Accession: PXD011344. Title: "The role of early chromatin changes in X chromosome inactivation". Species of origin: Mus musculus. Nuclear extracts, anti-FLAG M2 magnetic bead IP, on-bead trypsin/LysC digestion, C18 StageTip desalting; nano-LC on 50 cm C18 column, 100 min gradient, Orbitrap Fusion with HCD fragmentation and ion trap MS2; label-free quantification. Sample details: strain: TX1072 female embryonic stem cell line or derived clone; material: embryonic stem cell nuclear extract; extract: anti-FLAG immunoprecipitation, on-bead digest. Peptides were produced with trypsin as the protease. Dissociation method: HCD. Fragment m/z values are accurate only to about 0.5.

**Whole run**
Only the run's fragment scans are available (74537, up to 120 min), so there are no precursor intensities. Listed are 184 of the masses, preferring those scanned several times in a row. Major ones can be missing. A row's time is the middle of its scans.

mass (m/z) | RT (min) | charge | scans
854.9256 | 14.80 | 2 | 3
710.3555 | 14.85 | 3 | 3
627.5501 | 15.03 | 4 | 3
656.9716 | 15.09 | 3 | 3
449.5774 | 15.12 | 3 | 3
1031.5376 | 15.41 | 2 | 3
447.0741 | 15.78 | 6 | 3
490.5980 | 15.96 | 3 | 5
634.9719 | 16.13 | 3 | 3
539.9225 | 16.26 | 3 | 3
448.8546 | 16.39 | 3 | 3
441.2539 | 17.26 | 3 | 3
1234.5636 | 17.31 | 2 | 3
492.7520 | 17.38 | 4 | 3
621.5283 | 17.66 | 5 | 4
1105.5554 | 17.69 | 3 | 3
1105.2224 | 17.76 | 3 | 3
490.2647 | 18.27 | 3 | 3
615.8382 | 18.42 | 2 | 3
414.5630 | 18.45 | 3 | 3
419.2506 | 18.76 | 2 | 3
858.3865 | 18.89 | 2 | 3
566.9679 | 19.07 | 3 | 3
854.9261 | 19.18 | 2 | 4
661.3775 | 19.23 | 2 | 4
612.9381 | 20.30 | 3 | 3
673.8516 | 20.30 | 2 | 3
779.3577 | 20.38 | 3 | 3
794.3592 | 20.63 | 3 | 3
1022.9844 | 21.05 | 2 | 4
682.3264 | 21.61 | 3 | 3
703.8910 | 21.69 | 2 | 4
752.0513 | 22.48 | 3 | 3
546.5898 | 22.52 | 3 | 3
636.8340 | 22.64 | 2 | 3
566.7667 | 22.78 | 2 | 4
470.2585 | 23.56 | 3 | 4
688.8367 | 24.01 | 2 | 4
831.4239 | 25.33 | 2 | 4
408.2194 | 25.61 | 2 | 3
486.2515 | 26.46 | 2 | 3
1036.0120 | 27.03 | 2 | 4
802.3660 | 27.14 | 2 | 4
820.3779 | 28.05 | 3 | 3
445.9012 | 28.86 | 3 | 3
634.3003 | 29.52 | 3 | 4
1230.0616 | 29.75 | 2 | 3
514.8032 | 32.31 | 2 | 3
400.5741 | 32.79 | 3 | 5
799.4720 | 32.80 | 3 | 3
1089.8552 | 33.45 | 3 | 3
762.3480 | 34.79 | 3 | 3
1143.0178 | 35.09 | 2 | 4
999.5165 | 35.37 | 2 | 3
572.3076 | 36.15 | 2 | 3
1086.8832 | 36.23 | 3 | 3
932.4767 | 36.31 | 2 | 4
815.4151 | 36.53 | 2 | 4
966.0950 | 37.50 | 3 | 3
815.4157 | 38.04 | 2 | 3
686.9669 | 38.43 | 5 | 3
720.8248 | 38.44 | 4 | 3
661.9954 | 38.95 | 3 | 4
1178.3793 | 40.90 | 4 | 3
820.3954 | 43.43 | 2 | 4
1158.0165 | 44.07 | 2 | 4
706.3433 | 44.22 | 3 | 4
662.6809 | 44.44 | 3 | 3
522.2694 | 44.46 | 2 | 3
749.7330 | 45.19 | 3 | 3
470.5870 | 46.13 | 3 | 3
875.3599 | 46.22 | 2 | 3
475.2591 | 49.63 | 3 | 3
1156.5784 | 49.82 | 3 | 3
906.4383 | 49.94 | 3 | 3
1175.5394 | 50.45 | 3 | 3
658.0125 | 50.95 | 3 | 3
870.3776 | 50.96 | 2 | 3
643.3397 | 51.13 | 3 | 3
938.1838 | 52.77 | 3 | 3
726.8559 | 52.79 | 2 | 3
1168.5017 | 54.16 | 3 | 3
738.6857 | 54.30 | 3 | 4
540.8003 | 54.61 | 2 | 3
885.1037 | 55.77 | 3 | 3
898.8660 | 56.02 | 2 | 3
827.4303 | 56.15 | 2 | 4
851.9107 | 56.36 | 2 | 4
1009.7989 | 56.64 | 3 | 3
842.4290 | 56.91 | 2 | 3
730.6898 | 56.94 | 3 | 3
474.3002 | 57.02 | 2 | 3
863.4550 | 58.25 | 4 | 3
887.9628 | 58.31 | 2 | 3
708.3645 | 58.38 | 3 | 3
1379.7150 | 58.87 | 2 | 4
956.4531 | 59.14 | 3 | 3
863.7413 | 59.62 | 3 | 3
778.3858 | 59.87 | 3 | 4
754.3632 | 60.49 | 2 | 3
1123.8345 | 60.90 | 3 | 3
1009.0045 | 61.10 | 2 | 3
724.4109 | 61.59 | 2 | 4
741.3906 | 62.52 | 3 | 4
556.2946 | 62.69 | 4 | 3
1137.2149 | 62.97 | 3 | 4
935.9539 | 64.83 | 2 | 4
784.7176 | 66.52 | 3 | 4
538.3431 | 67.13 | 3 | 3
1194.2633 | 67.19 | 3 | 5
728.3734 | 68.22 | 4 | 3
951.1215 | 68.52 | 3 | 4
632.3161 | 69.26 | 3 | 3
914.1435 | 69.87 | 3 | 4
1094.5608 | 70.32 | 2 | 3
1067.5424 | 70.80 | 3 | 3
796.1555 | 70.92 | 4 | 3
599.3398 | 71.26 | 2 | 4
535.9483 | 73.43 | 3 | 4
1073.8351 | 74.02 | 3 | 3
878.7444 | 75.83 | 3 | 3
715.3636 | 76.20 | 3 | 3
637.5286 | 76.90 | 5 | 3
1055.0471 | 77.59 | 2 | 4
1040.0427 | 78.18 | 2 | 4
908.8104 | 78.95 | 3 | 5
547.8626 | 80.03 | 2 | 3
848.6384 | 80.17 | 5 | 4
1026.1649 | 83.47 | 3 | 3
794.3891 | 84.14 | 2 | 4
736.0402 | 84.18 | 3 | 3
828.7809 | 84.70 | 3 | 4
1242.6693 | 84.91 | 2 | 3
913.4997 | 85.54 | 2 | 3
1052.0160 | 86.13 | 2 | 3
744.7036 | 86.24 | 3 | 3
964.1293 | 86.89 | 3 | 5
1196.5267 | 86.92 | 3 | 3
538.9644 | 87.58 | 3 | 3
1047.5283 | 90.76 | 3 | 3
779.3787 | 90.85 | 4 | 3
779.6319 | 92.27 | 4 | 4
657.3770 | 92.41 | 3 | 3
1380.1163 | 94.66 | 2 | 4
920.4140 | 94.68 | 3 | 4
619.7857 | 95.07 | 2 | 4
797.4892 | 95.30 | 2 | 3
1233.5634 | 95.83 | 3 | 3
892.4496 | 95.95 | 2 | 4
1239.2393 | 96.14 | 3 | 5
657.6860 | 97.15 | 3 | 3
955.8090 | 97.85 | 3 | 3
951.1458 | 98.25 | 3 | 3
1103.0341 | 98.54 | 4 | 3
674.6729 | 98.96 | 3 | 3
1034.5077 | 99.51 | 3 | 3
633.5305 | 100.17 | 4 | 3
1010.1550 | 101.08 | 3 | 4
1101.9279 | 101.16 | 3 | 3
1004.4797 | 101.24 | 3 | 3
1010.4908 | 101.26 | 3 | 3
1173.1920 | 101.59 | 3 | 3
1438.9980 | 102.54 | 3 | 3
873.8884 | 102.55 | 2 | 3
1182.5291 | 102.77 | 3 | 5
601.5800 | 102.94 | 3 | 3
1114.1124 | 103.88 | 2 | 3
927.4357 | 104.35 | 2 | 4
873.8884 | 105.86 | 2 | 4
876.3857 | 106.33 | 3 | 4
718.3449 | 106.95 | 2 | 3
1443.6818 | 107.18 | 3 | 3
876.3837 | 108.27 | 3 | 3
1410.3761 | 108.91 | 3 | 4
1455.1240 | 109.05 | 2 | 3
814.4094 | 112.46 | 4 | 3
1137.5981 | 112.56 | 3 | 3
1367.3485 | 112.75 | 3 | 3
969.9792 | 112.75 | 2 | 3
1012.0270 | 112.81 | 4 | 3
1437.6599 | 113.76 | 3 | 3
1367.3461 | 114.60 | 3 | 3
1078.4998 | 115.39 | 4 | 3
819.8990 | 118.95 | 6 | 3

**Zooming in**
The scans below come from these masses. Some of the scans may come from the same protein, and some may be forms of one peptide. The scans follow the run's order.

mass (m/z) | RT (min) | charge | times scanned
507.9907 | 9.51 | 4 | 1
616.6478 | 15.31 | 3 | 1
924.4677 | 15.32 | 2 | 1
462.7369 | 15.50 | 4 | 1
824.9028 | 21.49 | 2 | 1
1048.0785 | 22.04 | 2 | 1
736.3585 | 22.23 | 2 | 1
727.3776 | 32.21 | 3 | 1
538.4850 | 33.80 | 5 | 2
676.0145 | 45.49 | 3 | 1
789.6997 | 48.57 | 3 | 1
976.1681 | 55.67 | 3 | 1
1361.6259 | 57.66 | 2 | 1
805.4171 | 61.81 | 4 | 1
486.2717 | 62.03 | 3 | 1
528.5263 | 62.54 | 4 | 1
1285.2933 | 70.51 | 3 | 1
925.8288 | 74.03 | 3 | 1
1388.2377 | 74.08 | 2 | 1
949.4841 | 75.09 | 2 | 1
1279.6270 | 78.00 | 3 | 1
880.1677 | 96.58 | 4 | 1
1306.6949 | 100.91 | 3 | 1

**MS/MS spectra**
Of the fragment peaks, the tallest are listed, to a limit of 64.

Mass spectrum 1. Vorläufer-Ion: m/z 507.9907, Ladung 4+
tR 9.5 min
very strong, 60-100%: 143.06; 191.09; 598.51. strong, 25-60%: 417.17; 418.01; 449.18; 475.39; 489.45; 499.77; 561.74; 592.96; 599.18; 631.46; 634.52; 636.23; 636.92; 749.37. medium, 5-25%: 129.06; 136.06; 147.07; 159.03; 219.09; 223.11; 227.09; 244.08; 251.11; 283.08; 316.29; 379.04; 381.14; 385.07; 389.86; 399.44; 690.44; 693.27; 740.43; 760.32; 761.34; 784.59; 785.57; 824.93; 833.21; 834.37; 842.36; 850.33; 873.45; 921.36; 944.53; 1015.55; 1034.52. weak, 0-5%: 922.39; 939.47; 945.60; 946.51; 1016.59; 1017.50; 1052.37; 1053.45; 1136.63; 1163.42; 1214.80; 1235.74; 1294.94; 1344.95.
Ion assignments:
- y1, 147.07
- y5, 631.46
- y5++, 316.29
- y6, 760.32
- y7, 873.45
- y8, 944.53
- y9, 1015.55
- y10+++, 385.07
- y11++, 634.52
- y13++, 749.37
- y14++, 784.59
- y15++, 842.36
- y15+++, 561.74
- b2, 219.09
- y1-H2O, 129.06
- a2, 191.09
- y6 M+1, 761.34
- y8 M+1, 945.60
- y9 M+1, 1016.59
Best match: SMQDATQDHAALEAERQK
Conf.: 99%
Competing matches: n/a
Source protein: Cingulin (Cgn, P59242)

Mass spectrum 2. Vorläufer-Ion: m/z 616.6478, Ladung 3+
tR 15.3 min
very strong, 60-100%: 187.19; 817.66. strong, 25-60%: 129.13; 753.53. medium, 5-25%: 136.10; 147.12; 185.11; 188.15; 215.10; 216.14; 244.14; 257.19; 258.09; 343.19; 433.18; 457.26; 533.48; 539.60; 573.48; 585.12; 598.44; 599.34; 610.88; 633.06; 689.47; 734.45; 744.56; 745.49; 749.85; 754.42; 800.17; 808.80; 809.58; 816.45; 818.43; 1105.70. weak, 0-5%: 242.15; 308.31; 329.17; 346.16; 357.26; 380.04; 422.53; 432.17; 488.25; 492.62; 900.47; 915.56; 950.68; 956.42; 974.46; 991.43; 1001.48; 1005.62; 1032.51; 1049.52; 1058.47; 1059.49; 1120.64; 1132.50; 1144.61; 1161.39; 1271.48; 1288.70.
Ion assignments:
- y1, 147.12
- y3, 346.16
- y11++, 633.06
- y12++, 689.47
- y13++, 753.53
- y14++, 817.66
- b2, 215.10
- b3, 343.19
- y1-H2O, 129.13
- y3-NH3, 329.17
- b10-H2O++, 599.34
- a2, 187.19
- y14-H2O++ or y14-NH3++, 808.80
- precursor-H2O+++, 610.88
Best match: TLQQLRQDCEEASKAK
Conf.: 99%
Competing matches: n/a
Source protein: Cingulin (Cgn, P59242)

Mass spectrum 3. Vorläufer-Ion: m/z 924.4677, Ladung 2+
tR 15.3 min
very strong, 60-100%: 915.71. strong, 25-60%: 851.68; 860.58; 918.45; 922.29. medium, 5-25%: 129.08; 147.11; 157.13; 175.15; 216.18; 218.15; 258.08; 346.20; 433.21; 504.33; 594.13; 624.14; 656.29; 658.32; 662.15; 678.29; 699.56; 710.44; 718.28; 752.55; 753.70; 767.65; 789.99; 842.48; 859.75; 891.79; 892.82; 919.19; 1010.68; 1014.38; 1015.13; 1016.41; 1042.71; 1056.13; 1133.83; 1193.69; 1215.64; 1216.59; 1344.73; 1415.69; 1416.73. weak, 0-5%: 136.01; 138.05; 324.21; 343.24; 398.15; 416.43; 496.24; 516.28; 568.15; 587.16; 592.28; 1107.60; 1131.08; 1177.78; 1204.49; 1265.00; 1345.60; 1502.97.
The same neutral mass as scan 2, in a different charge state and at about the same time. Recurring here: scan 2's b3, y1 and y3.
Ion assignments:
- y1, 147.11
- y2, 218.15
- y3, 346.20
- y4, 433.21
- y5, 504.33
- b3, 343.24
- b10, 1215.64
- b11, 1344.73
- b12, 1415.69
- y1-H2O, 129.08
- b15-H2O++, 842.48
- b15++ or b7-NH3, 851.68
- precursor-H2O++, 915.71
- b11 M+1, 1345.60
- b12 M+1, 1416.73
Best match: TLQQLRQDCEEASKAK
Conf.: 99%
Competing matches: n/a
Source protein: Cingulin (Cgn, P59242)

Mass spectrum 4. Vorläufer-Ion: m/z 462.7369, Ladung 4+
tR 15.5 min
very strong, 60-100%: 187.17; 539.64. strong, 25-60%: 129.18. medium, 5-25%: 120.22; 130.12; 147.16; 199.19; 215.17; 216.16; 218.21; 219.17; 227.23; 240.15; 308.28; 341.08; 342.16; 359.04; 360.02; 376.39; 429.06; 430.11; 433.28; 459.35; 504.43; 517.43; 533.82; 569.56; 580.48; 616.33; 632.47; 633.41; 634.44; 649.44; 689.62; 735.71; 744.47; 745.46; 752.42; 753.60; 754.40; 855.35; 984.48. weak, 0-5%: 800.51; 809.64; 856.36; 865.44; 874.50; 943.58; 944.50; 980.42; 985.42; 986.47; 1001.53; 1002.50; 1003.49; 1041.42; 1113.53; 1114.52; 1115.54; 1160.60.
The same neutral mass as scan 3, in a different charge state and at about the same time. Shared peaks include that scan's y1, y2, y4 and y5.
Ion assignments:
- y1, 147.16
- y2, 218.21
- y4, 433.28
- y5, 504.43
- y6, 633.41
- y8, 865.44
- y9, 980.42
- y12++, 689.62
- y13++, 753.60
- b2, 215.17
- y1-H2O, 129.18
- y6-NH3, 616.33
- a2, 187.17
- y14-H2O+++ or y14-NH3+++, 539.64
- y7-H2O or y13-H2O++, 744.47
- y6 M+1, 634.44
Best match: TLQQLRQDCEEASKAK
Conf.: 99%
Competing matches: n/a
Source protein: Cingulin (Cgn, P59242)

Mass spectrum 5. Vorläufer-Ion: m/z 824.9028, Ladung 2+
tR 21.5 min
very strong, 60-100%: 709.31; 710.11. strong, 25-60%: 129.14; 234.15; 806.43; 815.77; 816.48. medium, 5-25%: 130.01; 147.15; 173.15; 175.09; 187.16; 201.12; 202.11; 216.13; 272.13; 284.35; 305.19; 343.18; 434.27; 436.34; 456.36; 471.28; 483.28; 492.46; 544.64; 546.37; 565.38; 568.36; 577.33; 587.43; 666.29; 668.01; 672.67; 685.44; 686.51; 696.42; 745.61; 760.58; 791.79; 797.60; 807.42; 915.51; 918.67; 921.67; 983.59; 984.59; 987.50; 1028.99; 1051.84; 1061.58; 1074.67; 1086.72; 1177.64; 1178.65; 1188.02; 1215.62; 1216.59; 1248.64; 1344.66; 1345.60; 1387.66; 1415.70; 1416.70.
Compared with scan 4, this peptide measures about 199.13 Da lighter. Recurring here: scan 4's y1. Moved by the same mass: scan 4's y4 to 234.15 (y2 here), y5 to 305.19 (y3 here), y6 to 434.27 (y4 here), y8 to 666.29 (y6 here).
Ion assignments:
- y1, 147.15
- y2, 234.15
- y3, 305.19
- y4, 434.27
- y6, 666.29
- b3, 343.18
- b4, 471.28
- b8, 983.59
- b8++, 492.46
- b9, 1086.72
- b10, 1215.62
- b11, 1344.66
- b12, 1415.70
- y1-H2O, 129.14
- y2-H2O, 216.13
- y5-NH3, 546.37
- a2, 187.16
- a12, 1387.66
- precursor-H2O++, 815.77
- b8 M+1, 984.59
- b10 M+1, 1216.59
- b11 M+1, 1345.60
Best match: TLQQLRQDCEEASK
Conf.: 99%
Competing matches: n/a
Source protein: Cingulin (Cgn, P59242)

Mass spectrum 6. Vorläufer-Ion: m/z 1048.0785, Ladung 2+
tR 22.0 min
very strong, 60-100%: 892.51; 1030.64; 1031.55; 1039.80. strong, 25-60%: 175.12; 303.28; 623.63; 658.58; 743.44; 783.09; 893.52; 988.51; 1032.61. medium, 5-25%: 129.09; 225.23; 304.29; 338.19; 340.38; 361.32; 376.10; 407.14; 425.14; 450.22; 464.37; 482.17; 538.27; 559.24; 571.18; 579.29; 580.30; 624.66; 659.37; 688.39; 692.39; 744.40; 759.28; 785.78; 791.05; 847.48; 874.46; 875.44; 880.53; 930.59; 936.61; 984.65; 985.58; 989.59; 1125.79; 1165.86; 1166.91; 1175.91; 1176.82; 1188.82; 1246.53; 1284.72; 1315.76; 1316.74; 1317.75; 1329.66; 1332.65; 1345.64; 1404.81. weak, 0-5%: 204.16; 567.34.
Ion assignments:
- y1, 175.12
- y2, 303.28
- y14++, 759.28
- b2, 225.23
- b3, 338.19
- b4, 425.14
- b5, 482.17
- b6, 579.29
- b7, 692.39
- b9, 880.53
- b4-H2O, 407.14
- b5-H2O, 464.37
Best match: HSISGPISTSKPLTALSDKR
Conf.: 99%
Competing matches: n/a
Source protein: Cytospin-A (Specc1l, Q2KN98)

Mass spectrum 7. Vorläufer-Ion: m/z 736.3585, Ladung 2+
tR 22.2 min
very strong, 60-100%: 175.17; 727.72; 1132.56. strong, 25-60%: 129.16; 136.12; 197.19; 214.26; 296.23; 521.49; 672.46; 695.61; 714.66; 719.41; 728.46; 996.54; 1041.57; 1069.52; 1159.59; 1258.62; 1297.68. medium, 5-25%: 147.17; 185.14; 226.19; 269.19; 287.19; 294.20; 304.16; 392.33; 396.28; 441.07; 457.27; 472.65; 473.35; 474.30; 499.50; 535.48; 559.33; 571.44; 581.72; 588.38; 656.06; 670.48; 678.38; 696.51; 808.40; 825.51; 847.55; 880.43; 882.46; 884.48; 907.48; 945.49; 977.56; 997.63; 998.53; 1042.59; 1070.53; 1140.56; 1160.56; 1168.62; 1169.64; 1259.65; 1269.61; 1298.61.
Ion assignments:
- y1, 175.17
- y2, 304.16
- y4, 474.30
- y5, 588.38
- y6, 719.41
- y7, 882.46
- y8, 996.54
- y9, 1159.59
- y10, 1258.62
- b2, 214.26
- b7, 884.48
- b9, 1069.52
- b9++, 535.48
- b10, 1168.62
- b11, 1297.68
- y2-NH3, 287.19
- y4-NH3, 457.27
- b2-NH3, 197.19
- b3-NH3, 296.23
- a11, 1269.61
- precursor-H2O++, 727.72
- imm(Y), 136.12
- y8 M+1, 997.63
- b9 M+1, 1070.53
- y9 M+1, 1160.56
- b10 M+1, 1169.64
- y10 M+1, 1259.65
- b11 M+1, 1298.61
Best match: GRVYNYMNAVER
Conf.: 99%
Competing matches: n/a
Source protein: Cytospin-A (Specc1l, Q2KN98)

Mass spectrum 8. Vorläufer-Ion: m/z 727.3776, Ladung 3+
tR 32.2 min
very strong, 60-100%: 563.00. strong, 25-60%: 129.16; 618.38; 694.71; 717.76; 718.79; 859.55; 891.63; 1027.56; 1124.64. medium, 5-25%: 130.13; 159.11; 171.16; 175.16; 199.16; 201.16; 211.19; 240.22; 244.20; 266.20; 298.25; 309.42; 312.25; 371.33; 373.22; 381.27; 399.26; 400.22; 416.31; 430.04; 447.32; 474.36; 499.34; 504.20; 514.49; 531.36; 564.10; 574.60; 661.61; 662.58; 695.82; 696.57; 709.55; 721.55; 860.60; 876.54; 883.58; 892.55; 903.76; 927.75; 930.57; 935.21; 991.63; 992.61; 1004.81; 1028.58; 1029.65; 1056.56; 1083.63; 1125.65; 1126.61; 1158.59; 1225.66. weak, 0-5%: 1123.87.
Ion assignments:
- y1, 175.16
- y4, 531.36
- y4++, 266.20
- y5, 618.38
- y8, 859.55
- y9, 930.57
- y10, 1027.56
- y10++, 514.49
- y11, 1124.64
- y11++, 563.00
- y12, 1225.66
- y17++, 891.63
- y18++, 935.21
- y19++, 991.63
- b2, 199.16
- b3, 312.25
- b4, 399.26
- b10, 1056.56
- y3-H2O, 416.31
- b4-H2O, 381.27
- a2, 171.16
- a4, 371.33
- b13++ or y19+++, 661.61
- precursor-H2O+++, 721.55
- b4 M+1, 400.22
- y8 M+1, 860.60
- y10 M+1, 1028.58
- y11 M+1, 1125.65
Best match: TPLSPSPM(ox)KTPPAAAVSPMQR
Conf.: 99%
Competing matches: n/a
Source protein: Cytospin-A (Specc1l, Q2KN98)

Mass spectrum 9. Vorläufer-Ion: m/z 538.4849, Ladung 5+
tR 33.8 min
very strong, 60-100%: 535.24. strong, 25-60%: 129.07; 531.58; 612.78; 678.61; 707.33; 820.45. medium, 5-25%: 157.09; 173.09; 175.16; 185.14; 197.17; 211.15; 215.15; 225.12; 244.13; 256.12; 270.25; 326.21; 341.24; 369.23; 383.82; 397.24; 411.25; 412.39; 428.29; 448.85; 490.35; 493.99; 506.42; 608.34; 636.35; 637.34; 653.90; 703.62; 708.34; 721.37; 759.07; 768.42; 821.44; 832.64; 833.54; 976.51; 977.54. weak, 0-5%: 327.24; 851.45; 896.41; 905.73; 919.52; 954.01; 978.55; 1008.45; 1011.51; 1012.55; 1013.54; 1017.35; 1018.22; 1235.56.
Ion assignments:
- y1, 175.16
- y3, 411.25
- y6, 768.42
- y7++, 448.85
- y8, 1011.51
- y10, 1235.56
- y12++, 703.62
- y14++, 832.64
- y18+++, 678.61
- y19+++, 721.37
- y1-H2O, 157.09
- y2-H2O, 256.12
- b2-H2O, 225.12
- b3-H2O, 326.21
- b4-H2O, 397.24
- a2, 215.15
- y8++ or y13-H2O+++, 506.42
- y20+++ or y13-H2O++, 759.07
- precursor-H2O^5, 535.24
Best match: ELTALKGALKEEVASHDQEVEHVR
Conf.: 99%
Competing matches: n/a
Source protein: Cingulin (Cgn, P59242)

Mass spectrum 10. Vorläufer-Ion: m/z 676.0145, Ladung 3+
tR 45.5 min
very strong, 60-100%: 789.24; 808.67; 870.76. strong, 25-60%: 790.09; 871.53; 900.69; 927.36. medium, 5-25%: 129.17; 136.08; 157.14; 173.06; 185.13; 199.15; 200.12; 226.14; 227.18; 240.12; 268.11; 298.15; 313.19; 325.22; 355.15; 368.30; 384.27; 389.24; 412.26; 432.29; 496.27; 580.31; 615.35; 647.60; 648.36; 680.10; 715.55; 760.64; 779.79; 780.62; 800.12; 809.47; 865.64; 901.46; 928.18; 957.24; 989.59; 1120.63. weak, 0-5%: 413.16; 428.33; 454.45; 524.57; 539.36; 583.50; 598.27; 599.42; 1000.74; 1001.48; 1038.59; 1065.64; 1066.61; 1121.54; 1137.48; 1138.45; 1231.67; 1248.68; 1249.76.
Ion assignments:
- y4, 432.29
- y6, 648.36
- y7++, 389.24
- y11, 1137.48
- y12++, 647.60
- y14++, 760.64
- y15++, 789.24
- y16++, 870.76
- y17++, 927.36
- b2, 173.06
- b12, 1248.68
- y1-H2O, 157.14
- b3-H2O, 268.11
- b12-NH3, 1231.67
- imm(Y), 136.08
- b12 M+1, 1249.76
Best match: ATIYGILREGSSESEASVR as its M+1 isotope
Conf.: 99%
Competing matches: n/a
Source protein: Cingulin (Cgn, P59242)

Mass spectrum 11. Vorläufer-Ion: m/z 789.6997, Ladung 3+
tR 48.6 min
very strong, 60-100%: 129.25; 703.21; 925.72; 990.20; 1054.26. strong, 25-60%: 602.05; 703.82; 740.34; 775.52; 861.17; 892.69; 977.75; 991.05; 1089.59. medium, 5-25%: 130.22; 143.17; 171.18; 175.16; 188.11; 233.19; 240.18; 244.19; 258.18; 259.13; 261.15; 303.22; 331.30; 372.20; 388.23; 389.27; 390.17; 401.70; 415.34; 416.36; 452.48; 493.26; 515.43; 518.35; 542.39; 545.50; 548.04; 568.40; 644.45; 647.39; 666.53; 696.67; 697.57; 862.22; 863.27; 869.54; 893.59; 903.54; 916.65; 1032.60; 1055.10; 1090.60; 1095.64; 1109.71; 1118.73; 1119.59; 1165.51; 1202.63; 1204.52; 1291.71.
Ion assignments:
- y1, 175.16
- y2, 303.22
- y3, 416.36
- y4, 515.43
- y4++, 258.18
- y5, 644.45
- y6, 775.52
- y6++, 388.23
- y7, 903.54
- y7++, 452.48
- y8, 1032.60
- y9, 1089.59
- y9++, 545.50
- y10, 1202.63
- y10++, 602.05
- y10+++, 401.70
- y11++, 666.53
- y14++, 861.17
- y15++, 925.72
- y16++, 990.20
- y17++, 1054.26
- y17+++, 703.21
- y18++, 1118.73
- b2, 261.15
- b3, 389.27
- b4, 518.35
- b5, 647.39
- b9, 1165.51
- y15-H2O++, 916.65
- y18-H2O++, 1109.71
- b3-NH3, 372.20
- a2, 233.19
- y9 M+1, 1090.60
Best match: MEKEEMEEELGEKMEVLQR
Conf.: 99%
Competing matches: n/a
Source protein: Cingulin (Cgn, P59242)

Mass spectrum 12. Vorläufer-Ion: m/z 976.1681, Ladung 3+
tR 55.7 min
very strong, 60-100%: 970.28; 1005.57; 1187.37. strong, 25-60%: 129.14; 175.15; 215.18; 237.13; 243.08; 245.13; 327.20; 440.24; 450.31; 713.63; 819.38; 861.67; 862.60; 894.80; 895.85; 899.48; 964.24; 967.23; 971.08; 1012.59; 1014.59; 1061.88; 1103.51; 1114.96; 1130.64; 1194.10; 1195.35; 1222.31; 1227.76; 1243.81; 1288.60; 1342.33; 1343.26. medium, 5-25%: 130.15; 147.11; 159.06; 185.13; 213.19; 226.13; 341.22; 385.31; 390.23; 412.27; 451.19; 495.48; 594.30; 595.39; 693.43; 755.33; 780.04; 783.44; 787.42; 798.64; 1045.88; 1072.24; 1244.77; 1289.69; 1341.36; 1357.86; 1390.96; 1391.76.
Ion assignments:
- y1, 175.15
- y3, 450.31
- y6, 783.44
- y8, 1012.59
- y10, 1288.60
- y19++, 1061.88
- y21++, 1187.37
- y22++, 1243.81
- b2, 213.19
- b3, 327.20
- b4, 440.24
- b16++, 819.38
- b19++, 1014.59
- b20++, 1072.24
- b7-NH3, 787.42
- a2, 185.13
- a4, 412.27
- y11++ or b14-H2O++, 713.63
- y10 M+1, 1289.69
Best match: LVNIINHIGNSPNGGHYINDAFDFKR as its M+1 isotope
Conf.: 55%
Competing matches: LVNIINHIGNSPN(deam)GGHYINDAFDFKR [30%]; LVNIINHIGN(deam)SPNGGHYINDAFDFKR [5%]
Deamidation and a 13C precursor both add about 1 Da.
Source protein: Ubiquitin carboxyl-terminal hydrolase 26 (Usp26, Q99MX1)

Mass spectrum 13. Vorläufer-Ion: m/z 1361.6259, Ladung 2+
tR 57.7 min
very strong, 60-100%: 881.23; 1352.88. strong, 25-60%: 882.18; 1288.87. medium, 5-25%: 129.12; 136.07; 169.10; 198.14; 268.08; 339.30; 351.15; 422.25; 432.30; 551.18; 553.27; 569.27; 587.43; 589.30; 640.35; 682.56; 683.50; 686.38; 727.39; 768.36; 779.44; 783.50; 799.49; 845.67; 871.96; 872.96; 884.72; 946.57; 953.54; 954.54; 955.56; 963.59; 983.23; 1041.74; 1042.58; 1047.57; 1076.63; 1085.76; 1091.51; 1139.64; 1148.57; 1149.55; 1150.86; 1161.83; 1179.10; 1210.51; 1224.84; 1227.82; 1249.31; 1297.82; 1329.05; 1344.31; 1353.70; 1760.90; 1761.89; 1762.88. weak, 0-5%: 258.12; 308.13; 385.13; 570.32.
Ion assignments:
- y3, 422.25
- y4, 553.27
- y5, 640.35
- y6, 768.36
- y7, 954.54
- y8, 1091.51
- y9, 1148.57
- y10, 1249.31
- b11, 1344.31
- b15++, 884.72
- b19++, 1150.86
- b21++, 1288.87
- y2-NH3, 258.12
- b7-NH3, 881.23
- precursor-H2O++, 1352.88
- b7-NH3 M+1, 882.18
- y7 M+1, 955.56
- y9 M+1, 1149.55
Best match: ELQRELEETSEETGHWQSMFQK
Conf.: 99%
Competing matches: n/a
Source protein: Cingulin (Cgn, P59242)

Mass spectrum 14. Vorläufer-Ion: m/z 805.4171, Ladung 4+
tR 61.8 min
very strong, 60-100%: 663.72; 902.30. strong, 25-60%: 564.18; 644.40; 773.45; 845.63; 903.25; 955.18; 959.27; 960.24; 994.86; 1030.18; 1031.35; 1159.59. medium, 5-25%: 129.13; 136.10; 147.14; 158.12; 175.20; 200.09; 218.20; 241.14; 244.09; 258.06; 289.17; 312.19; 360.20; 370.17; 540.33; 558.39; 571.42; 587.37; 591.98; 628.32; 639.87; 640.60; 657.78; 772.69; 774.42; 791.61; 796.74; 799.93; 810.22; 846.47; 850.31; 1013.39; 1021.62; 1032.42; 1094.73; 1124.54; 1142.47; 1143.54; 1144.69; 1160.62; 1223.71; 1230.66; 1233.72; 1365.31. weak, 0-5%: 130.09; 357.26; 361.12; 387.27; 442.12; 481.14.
Ion assignments:
- y1, 147.14
- y2, 218.20
- y3, 289.17
- y4, 360.20
- y6, 587.37
- y7, 644.40
- y8, 773.45
- y8++, 387.27
- y11, 1159.59
- b14++, 845.63
- b14+++, 564.18
- b16++, 959.27
- b16+++, 639.87
- b17+++, 663.72
- b18++, 1030.18
- b20+++, 772.69
- y1-H2O, 129.13
- y2-H2O, 200.09
- y11-NH3, 1142.47
- y16-H2O++, 791.61
- y23-H2O++, 1233.72
- b15++ or y9, 902.30
- b17++ or y27+++, 994.86
- y4 M+1, 361.12
- y8 M+1, 774.42
- y11-NH3 M+1, 1143.54
- y11 M+1, 1160.62
Best match: VHRLEVEKQQLEEALNAAQEEEGNLAAAK as its M+1 isotope
Conf.: 75%
Competing matches: n/a
Source protein: Cingulin (Cgn, P59242), if the peptide is right

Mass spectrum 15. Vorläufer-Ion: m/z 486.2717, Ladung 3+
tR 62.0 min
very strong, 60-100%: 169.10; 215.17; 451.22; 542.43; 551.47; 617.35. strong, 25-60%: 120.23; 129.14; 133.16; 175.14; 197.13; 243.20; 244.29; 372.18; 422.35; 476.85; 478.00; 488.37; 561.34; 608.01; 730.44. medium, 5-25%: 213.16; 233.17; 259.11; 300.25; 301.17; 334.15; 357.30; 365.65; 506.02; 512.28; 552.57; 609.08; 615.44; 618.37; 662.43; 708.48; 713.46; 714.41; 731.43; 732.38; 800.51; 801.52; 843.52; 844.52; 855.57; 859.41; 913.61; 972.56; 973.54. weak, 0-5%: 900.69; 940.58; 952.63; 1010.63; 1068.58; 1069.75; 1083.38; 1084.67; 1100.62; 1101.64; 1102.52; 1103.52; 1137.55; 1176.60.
Ion assignments:
- y1, 175.14
- y4, 488.37
- y5, 617.35
- y6, 730.44
- y6++, 365.65
- y7, 843.52
- y7++, 422.35
- y8, 972.56
- y9, 1101.64
- y9++, 551.47
- y10++, 608.01
- b2, 243.20
- y6-NH3, 713.46
- y9-NH3, 1084.67
- a2, 215.17
- y5 M+1, 618.37
- y6-NH3 M+1, 714.41
- y6 M+1, 731.43
- y7 M+1, 844.52
- y8 M+1, 973.54
- y9 M+1, 1102.52
Best match: ELLEELLEGKQR
Conf.: 99%
Competing matches: n/a
Source protein: Cingulin (Cgn, P59242)

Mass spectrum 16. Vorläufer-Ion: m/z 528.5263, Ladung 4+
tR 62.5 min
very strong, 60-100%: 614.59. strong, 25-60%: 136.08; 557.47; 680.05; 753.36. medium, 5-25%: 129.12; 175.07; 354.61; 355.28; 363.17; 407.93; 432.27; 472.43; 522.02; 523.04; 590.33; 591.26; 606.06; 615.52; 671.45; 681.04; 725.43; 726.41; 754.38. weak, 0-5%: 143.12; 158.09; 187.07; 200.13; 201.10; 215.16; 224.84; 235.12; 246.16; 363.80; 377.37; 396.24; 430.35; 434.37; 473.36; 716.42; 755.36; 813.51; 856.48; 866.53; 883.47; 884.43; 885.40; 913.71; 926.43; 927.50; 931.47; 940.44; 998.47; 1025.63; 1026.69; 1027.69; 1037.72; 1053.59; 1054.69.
Ion assignments:
- y1, 175.07
- y4, 430.35
- y7++, 407.93
- y8++, 472.43
- y9++, 522.02
- y10++, 557.47
- y11++, 614.59
- y12++, 680.05
- b5, 590.33
- b6, 753.36
- b6++, 377.37
- b7, 884.43
- b8, 998.47
- y1-NH3, 158.09
- y8-NH3, 926.43
- a6, 725.43
- imm(Y), 136.08
- b5 M+1, 591.26
- b6 M+1, 754.38
- b7 M+1, 885.40
- y8-NH3 M+1, 927.50
Best match: GRVYNYMNAVERDLAALR
Conf.: 99%
Competing matches: n/a
Source protein: Cytospin-A (Specc1l, Q2KN98)

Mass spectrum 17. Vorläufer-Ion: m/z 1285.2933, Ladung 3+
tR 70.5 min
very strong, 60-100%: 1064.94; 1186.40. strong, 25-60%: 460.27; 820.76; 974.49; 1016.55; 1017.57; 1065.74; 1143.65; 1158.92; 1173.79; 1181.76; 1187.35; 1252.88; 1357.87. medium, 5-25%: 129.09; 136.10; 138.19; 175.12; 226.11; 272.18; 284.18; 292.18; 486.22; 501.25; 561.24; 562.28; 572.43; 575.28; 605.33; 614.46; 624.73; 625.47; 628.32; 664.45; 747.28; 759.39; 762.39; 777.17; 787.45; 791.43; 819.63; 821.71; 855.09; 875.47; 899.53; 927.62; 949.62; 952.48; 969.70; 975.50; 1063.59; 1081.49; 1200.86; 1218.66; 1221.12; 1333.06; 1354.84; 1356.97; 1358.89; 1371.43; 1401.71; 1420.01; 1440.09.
Ion assignments:
- y1, 175.12
- y4, 460.27
- y5, 561.24
- y7, 747.28
- y10, 1016.55
- y19++, 952.48
- y22++, 1081.49
- y29++, 1440.09
- b2, 272.18
- b7, 759.39
- b10, 974.49
- a1, 129.09
- b10 M+1, 975.50
- y10 M+1, 1017.57
Best match: RDISASEGASPASLM(ox)AMGTTSPQLSLSSSPTASVTPSTR as its M+1 isotope
Conf.: 90%
Competing matches: n/a
Source protein: Cytospin-A (Specc1l, Q2KN98)

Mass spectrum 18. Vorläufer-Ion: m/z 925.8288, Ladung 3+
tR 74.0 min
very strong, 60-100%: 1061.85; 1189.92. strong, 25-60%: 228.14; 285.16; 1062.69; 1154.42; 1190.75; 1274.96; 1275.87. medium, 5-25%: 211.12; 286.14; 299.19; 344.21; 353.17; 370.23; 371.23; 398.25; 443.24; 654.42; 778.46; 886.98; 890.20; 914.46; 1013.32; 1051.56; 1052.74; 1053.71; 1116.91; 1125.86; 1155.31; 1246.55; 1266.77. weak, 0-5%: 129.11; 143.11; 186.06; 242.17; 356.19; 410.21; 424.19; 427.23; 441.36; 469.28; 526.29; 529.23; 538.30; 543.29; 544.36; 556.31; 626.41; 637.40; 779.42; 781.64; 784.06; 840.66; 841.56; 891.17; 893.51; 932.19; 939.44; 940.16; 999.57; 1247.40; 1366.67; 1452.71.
Ion assignments:
- y5, 544.36
- y7, 778.46
- y8, 893.51
- y10, 1051.56
- y14, 1452.71
- y15++, 784.06
- y16++, 840.66
- y17++, 890.20
- y18++, 939.44
- y20++, 1061.85
- y22++, 1154.42
- y23++, 1189.92
- y25++, 1274.96
- b2, 228.14
- b3, 285.16
- b4, 398.25
- b7, 654.42
- b20++, 999.57
- y1-H2O, 129.11
- y2-H2O, 242.17
- y20-H2O++, 1052.74
- b2-NH3, 211.12
- b7-NH3, 637.40
- a7, 626.41
- y3-H2O or a4, 370.23
- y7 M+1, 779.42
Best match: VQGIAGQPFVVLNSGEKGTDSFGVQIK
Conf.: 99%
Competing matches: n/a
Source protein: Cingulin (Cgn, P59242)

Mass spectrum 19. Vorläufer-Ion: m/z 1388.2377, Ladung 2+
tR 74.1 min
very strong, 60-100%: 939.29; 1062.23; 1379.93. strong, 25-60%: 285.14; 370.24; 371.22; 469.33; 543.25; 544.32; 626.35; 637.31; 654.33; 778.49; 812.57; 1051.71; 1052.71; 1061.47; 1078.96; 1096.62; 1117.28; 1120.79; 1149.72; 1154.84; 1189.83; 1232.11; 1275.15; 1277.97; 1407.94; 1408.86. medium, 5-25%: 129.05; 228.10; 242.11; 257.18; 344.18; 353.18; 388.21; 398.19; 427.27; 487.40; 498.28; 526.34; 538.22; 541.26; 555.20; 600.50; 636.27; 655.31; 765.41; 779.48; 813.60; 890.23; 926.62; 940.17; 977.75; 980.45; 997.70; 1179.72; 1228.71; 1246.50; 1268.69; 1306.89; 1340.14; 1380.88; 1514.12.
The same neutral mass as scan 18, at another charge and at about the same time. Shared peaks include scan 18's b4, b7, y7, y10, y17++, y20++, y23++ and y25++.
Ion assignments:
- y3, 388.21
- y4, 487.40
- y7, 778.49
- y10, 1051.71
- y11, 1179.72
- y17++, 890.23
- y20++, 1061.47
- y23++, 1189.83
- y24++, 1246.50
- y25++, 1275.15
- b2, 228.10
- b3, 285.14
- b4, 398.19
- b5, 469.33
- b6, 526.34
- b7, 654.33
- b10, 997.70
- b11, 1096.62
- y1-H2O, 129.05
- y2-H2O, 242.11
- b7-H2O, 636.27
- b7-NH3, 637.31
- b10-NH3, 980.45
- a3, 257.18
- a6, 498.28
- a7, 626.35
- y3-H2O or a4, 370.24
- b7 M+1, 655.31
- y7 M+1, 779.48
- y10 M+1, 1052.71
Best match: VQGIAGQPFVVLNSGEKGTDSFGVQIK
Conf.: 99%
Competing matches: n/a
Source protein: Cingulin (Cgn, P59242)

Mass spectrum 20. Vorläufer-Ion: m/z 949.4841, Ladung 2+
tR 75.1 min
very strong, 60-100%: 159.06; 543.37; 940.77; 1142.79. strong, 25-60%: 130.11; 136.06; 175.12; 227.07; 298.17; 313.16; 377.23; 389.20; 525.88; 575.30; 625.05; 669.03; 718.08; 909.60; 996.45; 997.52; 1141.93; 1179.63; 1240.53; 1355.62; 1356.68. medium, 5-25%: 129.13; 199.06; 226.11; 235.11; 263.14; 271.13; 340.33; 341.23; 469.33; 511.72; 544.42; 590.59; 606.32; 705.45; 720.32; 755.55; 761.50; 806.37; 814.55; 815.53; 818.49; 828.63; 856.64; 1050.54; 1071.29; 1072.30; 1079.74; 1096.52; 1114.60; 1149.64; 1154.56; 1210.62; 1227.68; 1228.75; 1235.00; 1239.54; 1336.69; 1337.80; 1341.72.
Ion assignments:
- y1, 175.12
- y5, 543.37
- y7, 814.55
- y11, 1227.68
- y14++, 818.49
- b2, 263.14
- b3, 377.23
- b10, 1240.53
- b11, 1355.62
- y11-NH3, 1210.62
- y12-NH3, 1341.72
- a2, 235.11
- y13++ or b13-H2O++, 761.50
- precursor-H2O++, 940.77
- imm(Y), 136.06
- y5 M+1, 544.42
- b11 M+1, 1356.68
Best match: VYNYMNAVERDLAALR
Conf.: 99%
Competing matches: n/a
Source protein: Cytospin-A (Specc1l, Q2KN98)

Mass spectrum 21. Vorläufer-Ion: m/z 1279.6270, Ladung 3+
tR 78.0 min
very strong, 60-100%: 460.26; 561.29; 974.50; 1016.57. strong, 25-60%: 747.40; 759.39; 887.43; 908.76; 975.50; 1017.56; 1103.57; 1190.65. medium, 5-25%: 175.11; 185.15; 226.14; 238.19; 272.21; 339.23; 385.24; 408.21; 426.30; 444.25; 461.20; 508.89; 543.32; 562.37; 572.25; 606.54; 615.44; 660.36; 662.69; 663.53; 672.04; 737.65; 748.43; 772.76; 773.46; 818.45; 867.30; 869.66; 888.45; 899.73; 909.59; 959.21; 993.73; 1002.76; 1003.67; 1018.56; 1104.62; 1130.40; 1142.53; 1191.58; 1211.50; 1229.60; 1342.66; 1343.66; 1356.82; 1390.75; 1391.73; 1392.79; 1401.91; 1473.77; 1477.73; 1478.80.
Ion assignments:
- y1, 175.11
- y4, 460.26
- y5, 561.29
- y6, 660.36
- y7, 747.40
- y8, 818.45
- y10, 1016.57
- y10++, 508.89
- y11, 1103.57
- y12, 1190.65
- y14, 1390.75
- y15, 1477.73
- b3, 385.24
- b5, 543.32
- b7, 759.39
- b9, 887.43
- b10, 974.50
- b12, 1142.53
- b12++, 572.25
- b13, 1229.60
- b13++, 615.44
- b14, 1342.66
- b14++, 672.04
- b15, 1473.77
- b15++, 737.65
- y20-H2O++, 993.73
- b13-H2O, 1211.50
- y18++ or b19-H2O++, 908.76
- y20++ or b21-H2O++, 1002.76
- y4 M+1, 461.20
- y5 M+1, 562.37
- y7 M+1, 748.43
- b9 M+1, 888.45
- b10 M+1, 975.50
- y10 M+1, 1017.56
- y11 M+1, 1104.62
- y12 M+1, 1191.58
- b14 M+1, 1343.66
- y14 M+1, 1391.73
- y15 M+1, 1478.80
Best match: RDISASEGASPASLMAMGTTSPQLSLSSSPTASVTPSTR
Conf.: 99%
Competing matches: n/a
Source protein: Cytospin-A (Specc1l, Q2KN98)

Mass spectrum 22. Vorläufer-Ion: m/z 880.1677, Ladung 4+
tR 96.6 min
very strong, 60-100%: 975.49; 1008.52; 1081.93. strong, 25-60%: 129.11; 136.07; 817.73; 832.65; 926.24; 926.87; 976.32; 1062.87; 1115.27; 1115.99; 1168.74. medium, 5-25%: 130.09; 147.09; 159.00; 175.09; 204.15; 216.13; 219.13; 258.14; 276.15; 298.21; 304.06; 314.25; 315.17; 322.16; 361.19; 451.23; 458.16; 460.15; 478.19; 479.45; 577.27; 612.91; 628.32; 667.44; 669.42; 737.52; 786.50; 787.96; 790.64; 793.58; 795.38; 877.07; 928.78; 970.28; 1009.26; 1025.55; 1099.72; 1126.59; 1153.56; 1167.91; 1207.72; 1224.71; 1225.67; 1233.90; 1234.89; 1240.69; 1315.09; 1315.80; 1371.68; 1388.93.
Ion assignments:
- y2, 204.15
- y5, 479.45
- y7, 667.44
- y8, 795.38
- y10, 1025.55
- y11, 1153.56
- y12, 1224.71
- y12++, 612.91
- y13++, 669.42
- y15++, 790.64
- y17++, 928.78
- y20++, 1099.72
- y22++, 1233.90
- y23++, 1315.09
- y24++, 1388.93
- y24+++, 926.24
- y25+++, 975.49
- y27+++, 1062.87
- y29+++, 1115.27
- b2, 175.09
- b3, 276.15
- b6++, 298.21
- b16++, 970.28
- y12-NH3, 1207.72
- b3-H2O, 258.14
- b4-H2O, 315.17
- b5-H2O, 478.19
- a2, 147.09
- b6-H2O or y11++, 577.27
- y26+++ or y10-NH3, 1008.52
- y28+++ or b18-H2O++, 1081.93
- imm(Y), 136.07
- y12 M+1, 1225.67
Best match: SSTGYVFFYMHNDIFEELLAKETQSTSTSKG
Conf.: 99%
Competing matches: n/a
Source protein: Ubiquitin carboxyl-terminal hydrolase 26 (Usp26, Q99MX1)

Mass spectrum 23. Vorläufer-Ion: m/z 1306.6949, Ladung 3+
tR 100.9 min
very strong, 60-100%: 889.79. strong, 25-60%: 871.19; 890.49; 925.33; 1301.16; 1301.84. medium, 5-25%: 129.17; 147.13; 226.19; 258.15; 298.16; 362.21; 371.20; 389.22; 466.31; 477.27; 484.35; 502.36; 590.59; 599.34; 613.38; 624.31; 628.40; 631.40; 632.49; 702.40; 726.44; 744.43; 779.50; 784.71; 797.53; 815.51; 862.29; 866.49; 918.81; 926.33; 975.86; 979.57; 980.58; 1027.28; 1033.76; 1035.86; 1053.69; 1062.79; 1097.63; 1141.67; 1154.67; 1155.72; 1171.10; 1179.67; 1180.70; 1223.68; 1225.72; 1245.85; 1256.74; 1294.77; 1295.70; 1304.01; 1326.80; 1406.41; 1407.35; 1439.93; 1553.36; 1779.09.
Ion assignments:
- y1, 147.13
- y3, 362.21
- y4, 477.27
- y5, 624.31
- y7, 866.49
- y8, 979.57
- y10, 1179.67
- y10++, 590.59
- y11, 1294.77
- y16++, 889.79
- y17++, 925.33
- y18++, 975.86
- y27++, 1439.93
- b4, 389.22
- b5, 502.36
- b6, 631.40
- b7, 744.43
- b8, 815.51
- b17++, 871.19
- b20++, 1035.86
- b34++, 1779.09
- y1-H2O, 129.17
- b4-H2O, 371.20
- b5-H2O, 484.35
- b6-H2O, 613.38
- b7-H2O, 726.44
- b8-H2O, 797.53
- b3-H2O or y2-NH3, 258.15
- precursor-H2O+++, 1301.16
- b6 M+1, 632.49
- y11 M+1, 1295.70
Best match: STSLLELAPKPTSSINTIDTAPLSSVDSLINKFDSQK
Conf.: 99%
Competing matches: n/a
Source protein: Cingulin (Cgn, P59242)

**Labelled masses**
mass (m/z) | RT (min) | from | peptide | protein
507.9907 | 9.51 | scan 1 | SMQDATQDHAALEAERQK | Cgn
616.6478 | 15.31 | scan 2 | TLQQLRQDCEEASKAK | Cgn
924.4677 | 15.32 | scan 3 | TLQQLRQDCEEASKAK | Cgn
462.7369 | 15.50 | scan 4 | TLQQLRQDCEEASKAK | Cgn
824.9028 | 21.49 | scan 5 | TLQQLRQDCEEASK | Cgn
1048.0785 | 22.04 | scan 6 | HSISGPISTSKPLTALSDKR | Specc1l
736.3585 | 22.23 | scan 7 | GRVYNYMNAVER | Specc1l
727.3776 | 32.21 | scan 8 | TPLSPSPM(ox)KTPPAAAVSPMQR | Specc1l
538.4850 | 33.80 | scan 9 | ELTALKGALKEEVASHDQEVEHVR | Cgn
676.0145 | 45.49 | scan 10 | ATIYGILREGSSESEASVR as its M+1 isotope | Cgn
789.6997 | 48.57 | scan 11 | MEKEEMEEELGEKMEVLQR | Cgn
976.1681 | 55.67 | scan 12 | LVNIINHIGNSPNGGHYINDAFDFKR as its M+1 isotope (uncertain) | Usp26
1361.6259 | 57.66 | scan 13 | ELQRELEETSEETGHWQSMFQK | Cgn
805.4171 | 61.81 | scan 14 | VHRLEVEKQQLEEALNAAQEEEGNLAAAK as its M+1 isotope (uncertain) | Cgn, if the peptide is right
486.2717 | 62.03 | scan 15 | ELLEELLEGKQR | Cgn
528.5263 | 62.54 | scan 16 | GRVYNYMNAVERDLAALR | Specc1l
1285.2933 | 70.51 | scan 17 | RDISASEGASPASLM(ox)AMGTTSPQLSLSSSPTASVTPSTR as its M+1 isotope | Specc1l
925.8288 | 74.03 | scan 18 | VQGIAGQPFVVLNSGEKGTDSFGVQIK | Cgn
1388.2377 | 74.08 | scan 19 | VQGIAGQPFVVLNSGEKGTDSFGVQIK | Cgn
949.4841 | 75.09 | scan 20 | VYNYMNAVERDLAALR | Specc1l
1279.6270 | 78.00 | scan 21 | RDISASEGASPASLMAMGTTSPQLSLSSSPTASVTPSTR | Specc1l
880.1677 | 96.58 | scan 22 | SSTGYVFFYMHNDIFEELLAKETQSTSTSKG | Usp26
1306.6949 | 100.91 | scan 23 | STSLLELAPKPTSSINTIDTAPLSSVDSLINKFDSQK | Cgn

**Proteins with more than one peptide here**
- Scans 1, 2, 3, 4, 5, 9, 10, 11, 13, 15, 18, 19 and 23: 10 peptides of Cingulin (Cgn, P59242). These scans cover residues 51-77, 147-183, 304-322, 462-473, 484-507, 520-537, 544-565, 582-600 and 677-692 of its 1191 residues. Scan 14 may belong here too.
- Scans 6, 7, 8, 16, 17, 20 and 21: 6 peptides of Cytospin-A (Specc1l, Q2KN98). These scans cover residues 806-823, 866-906 and 954-992 of its 1118 residues.
- Scans 12 and 22: 2 peptides of Ubiquitin carboxyl-terminal hydrolase 26 (Usp26, Q99MX1). These scans cover residues 756-781 and 805-835 of its 835 residues.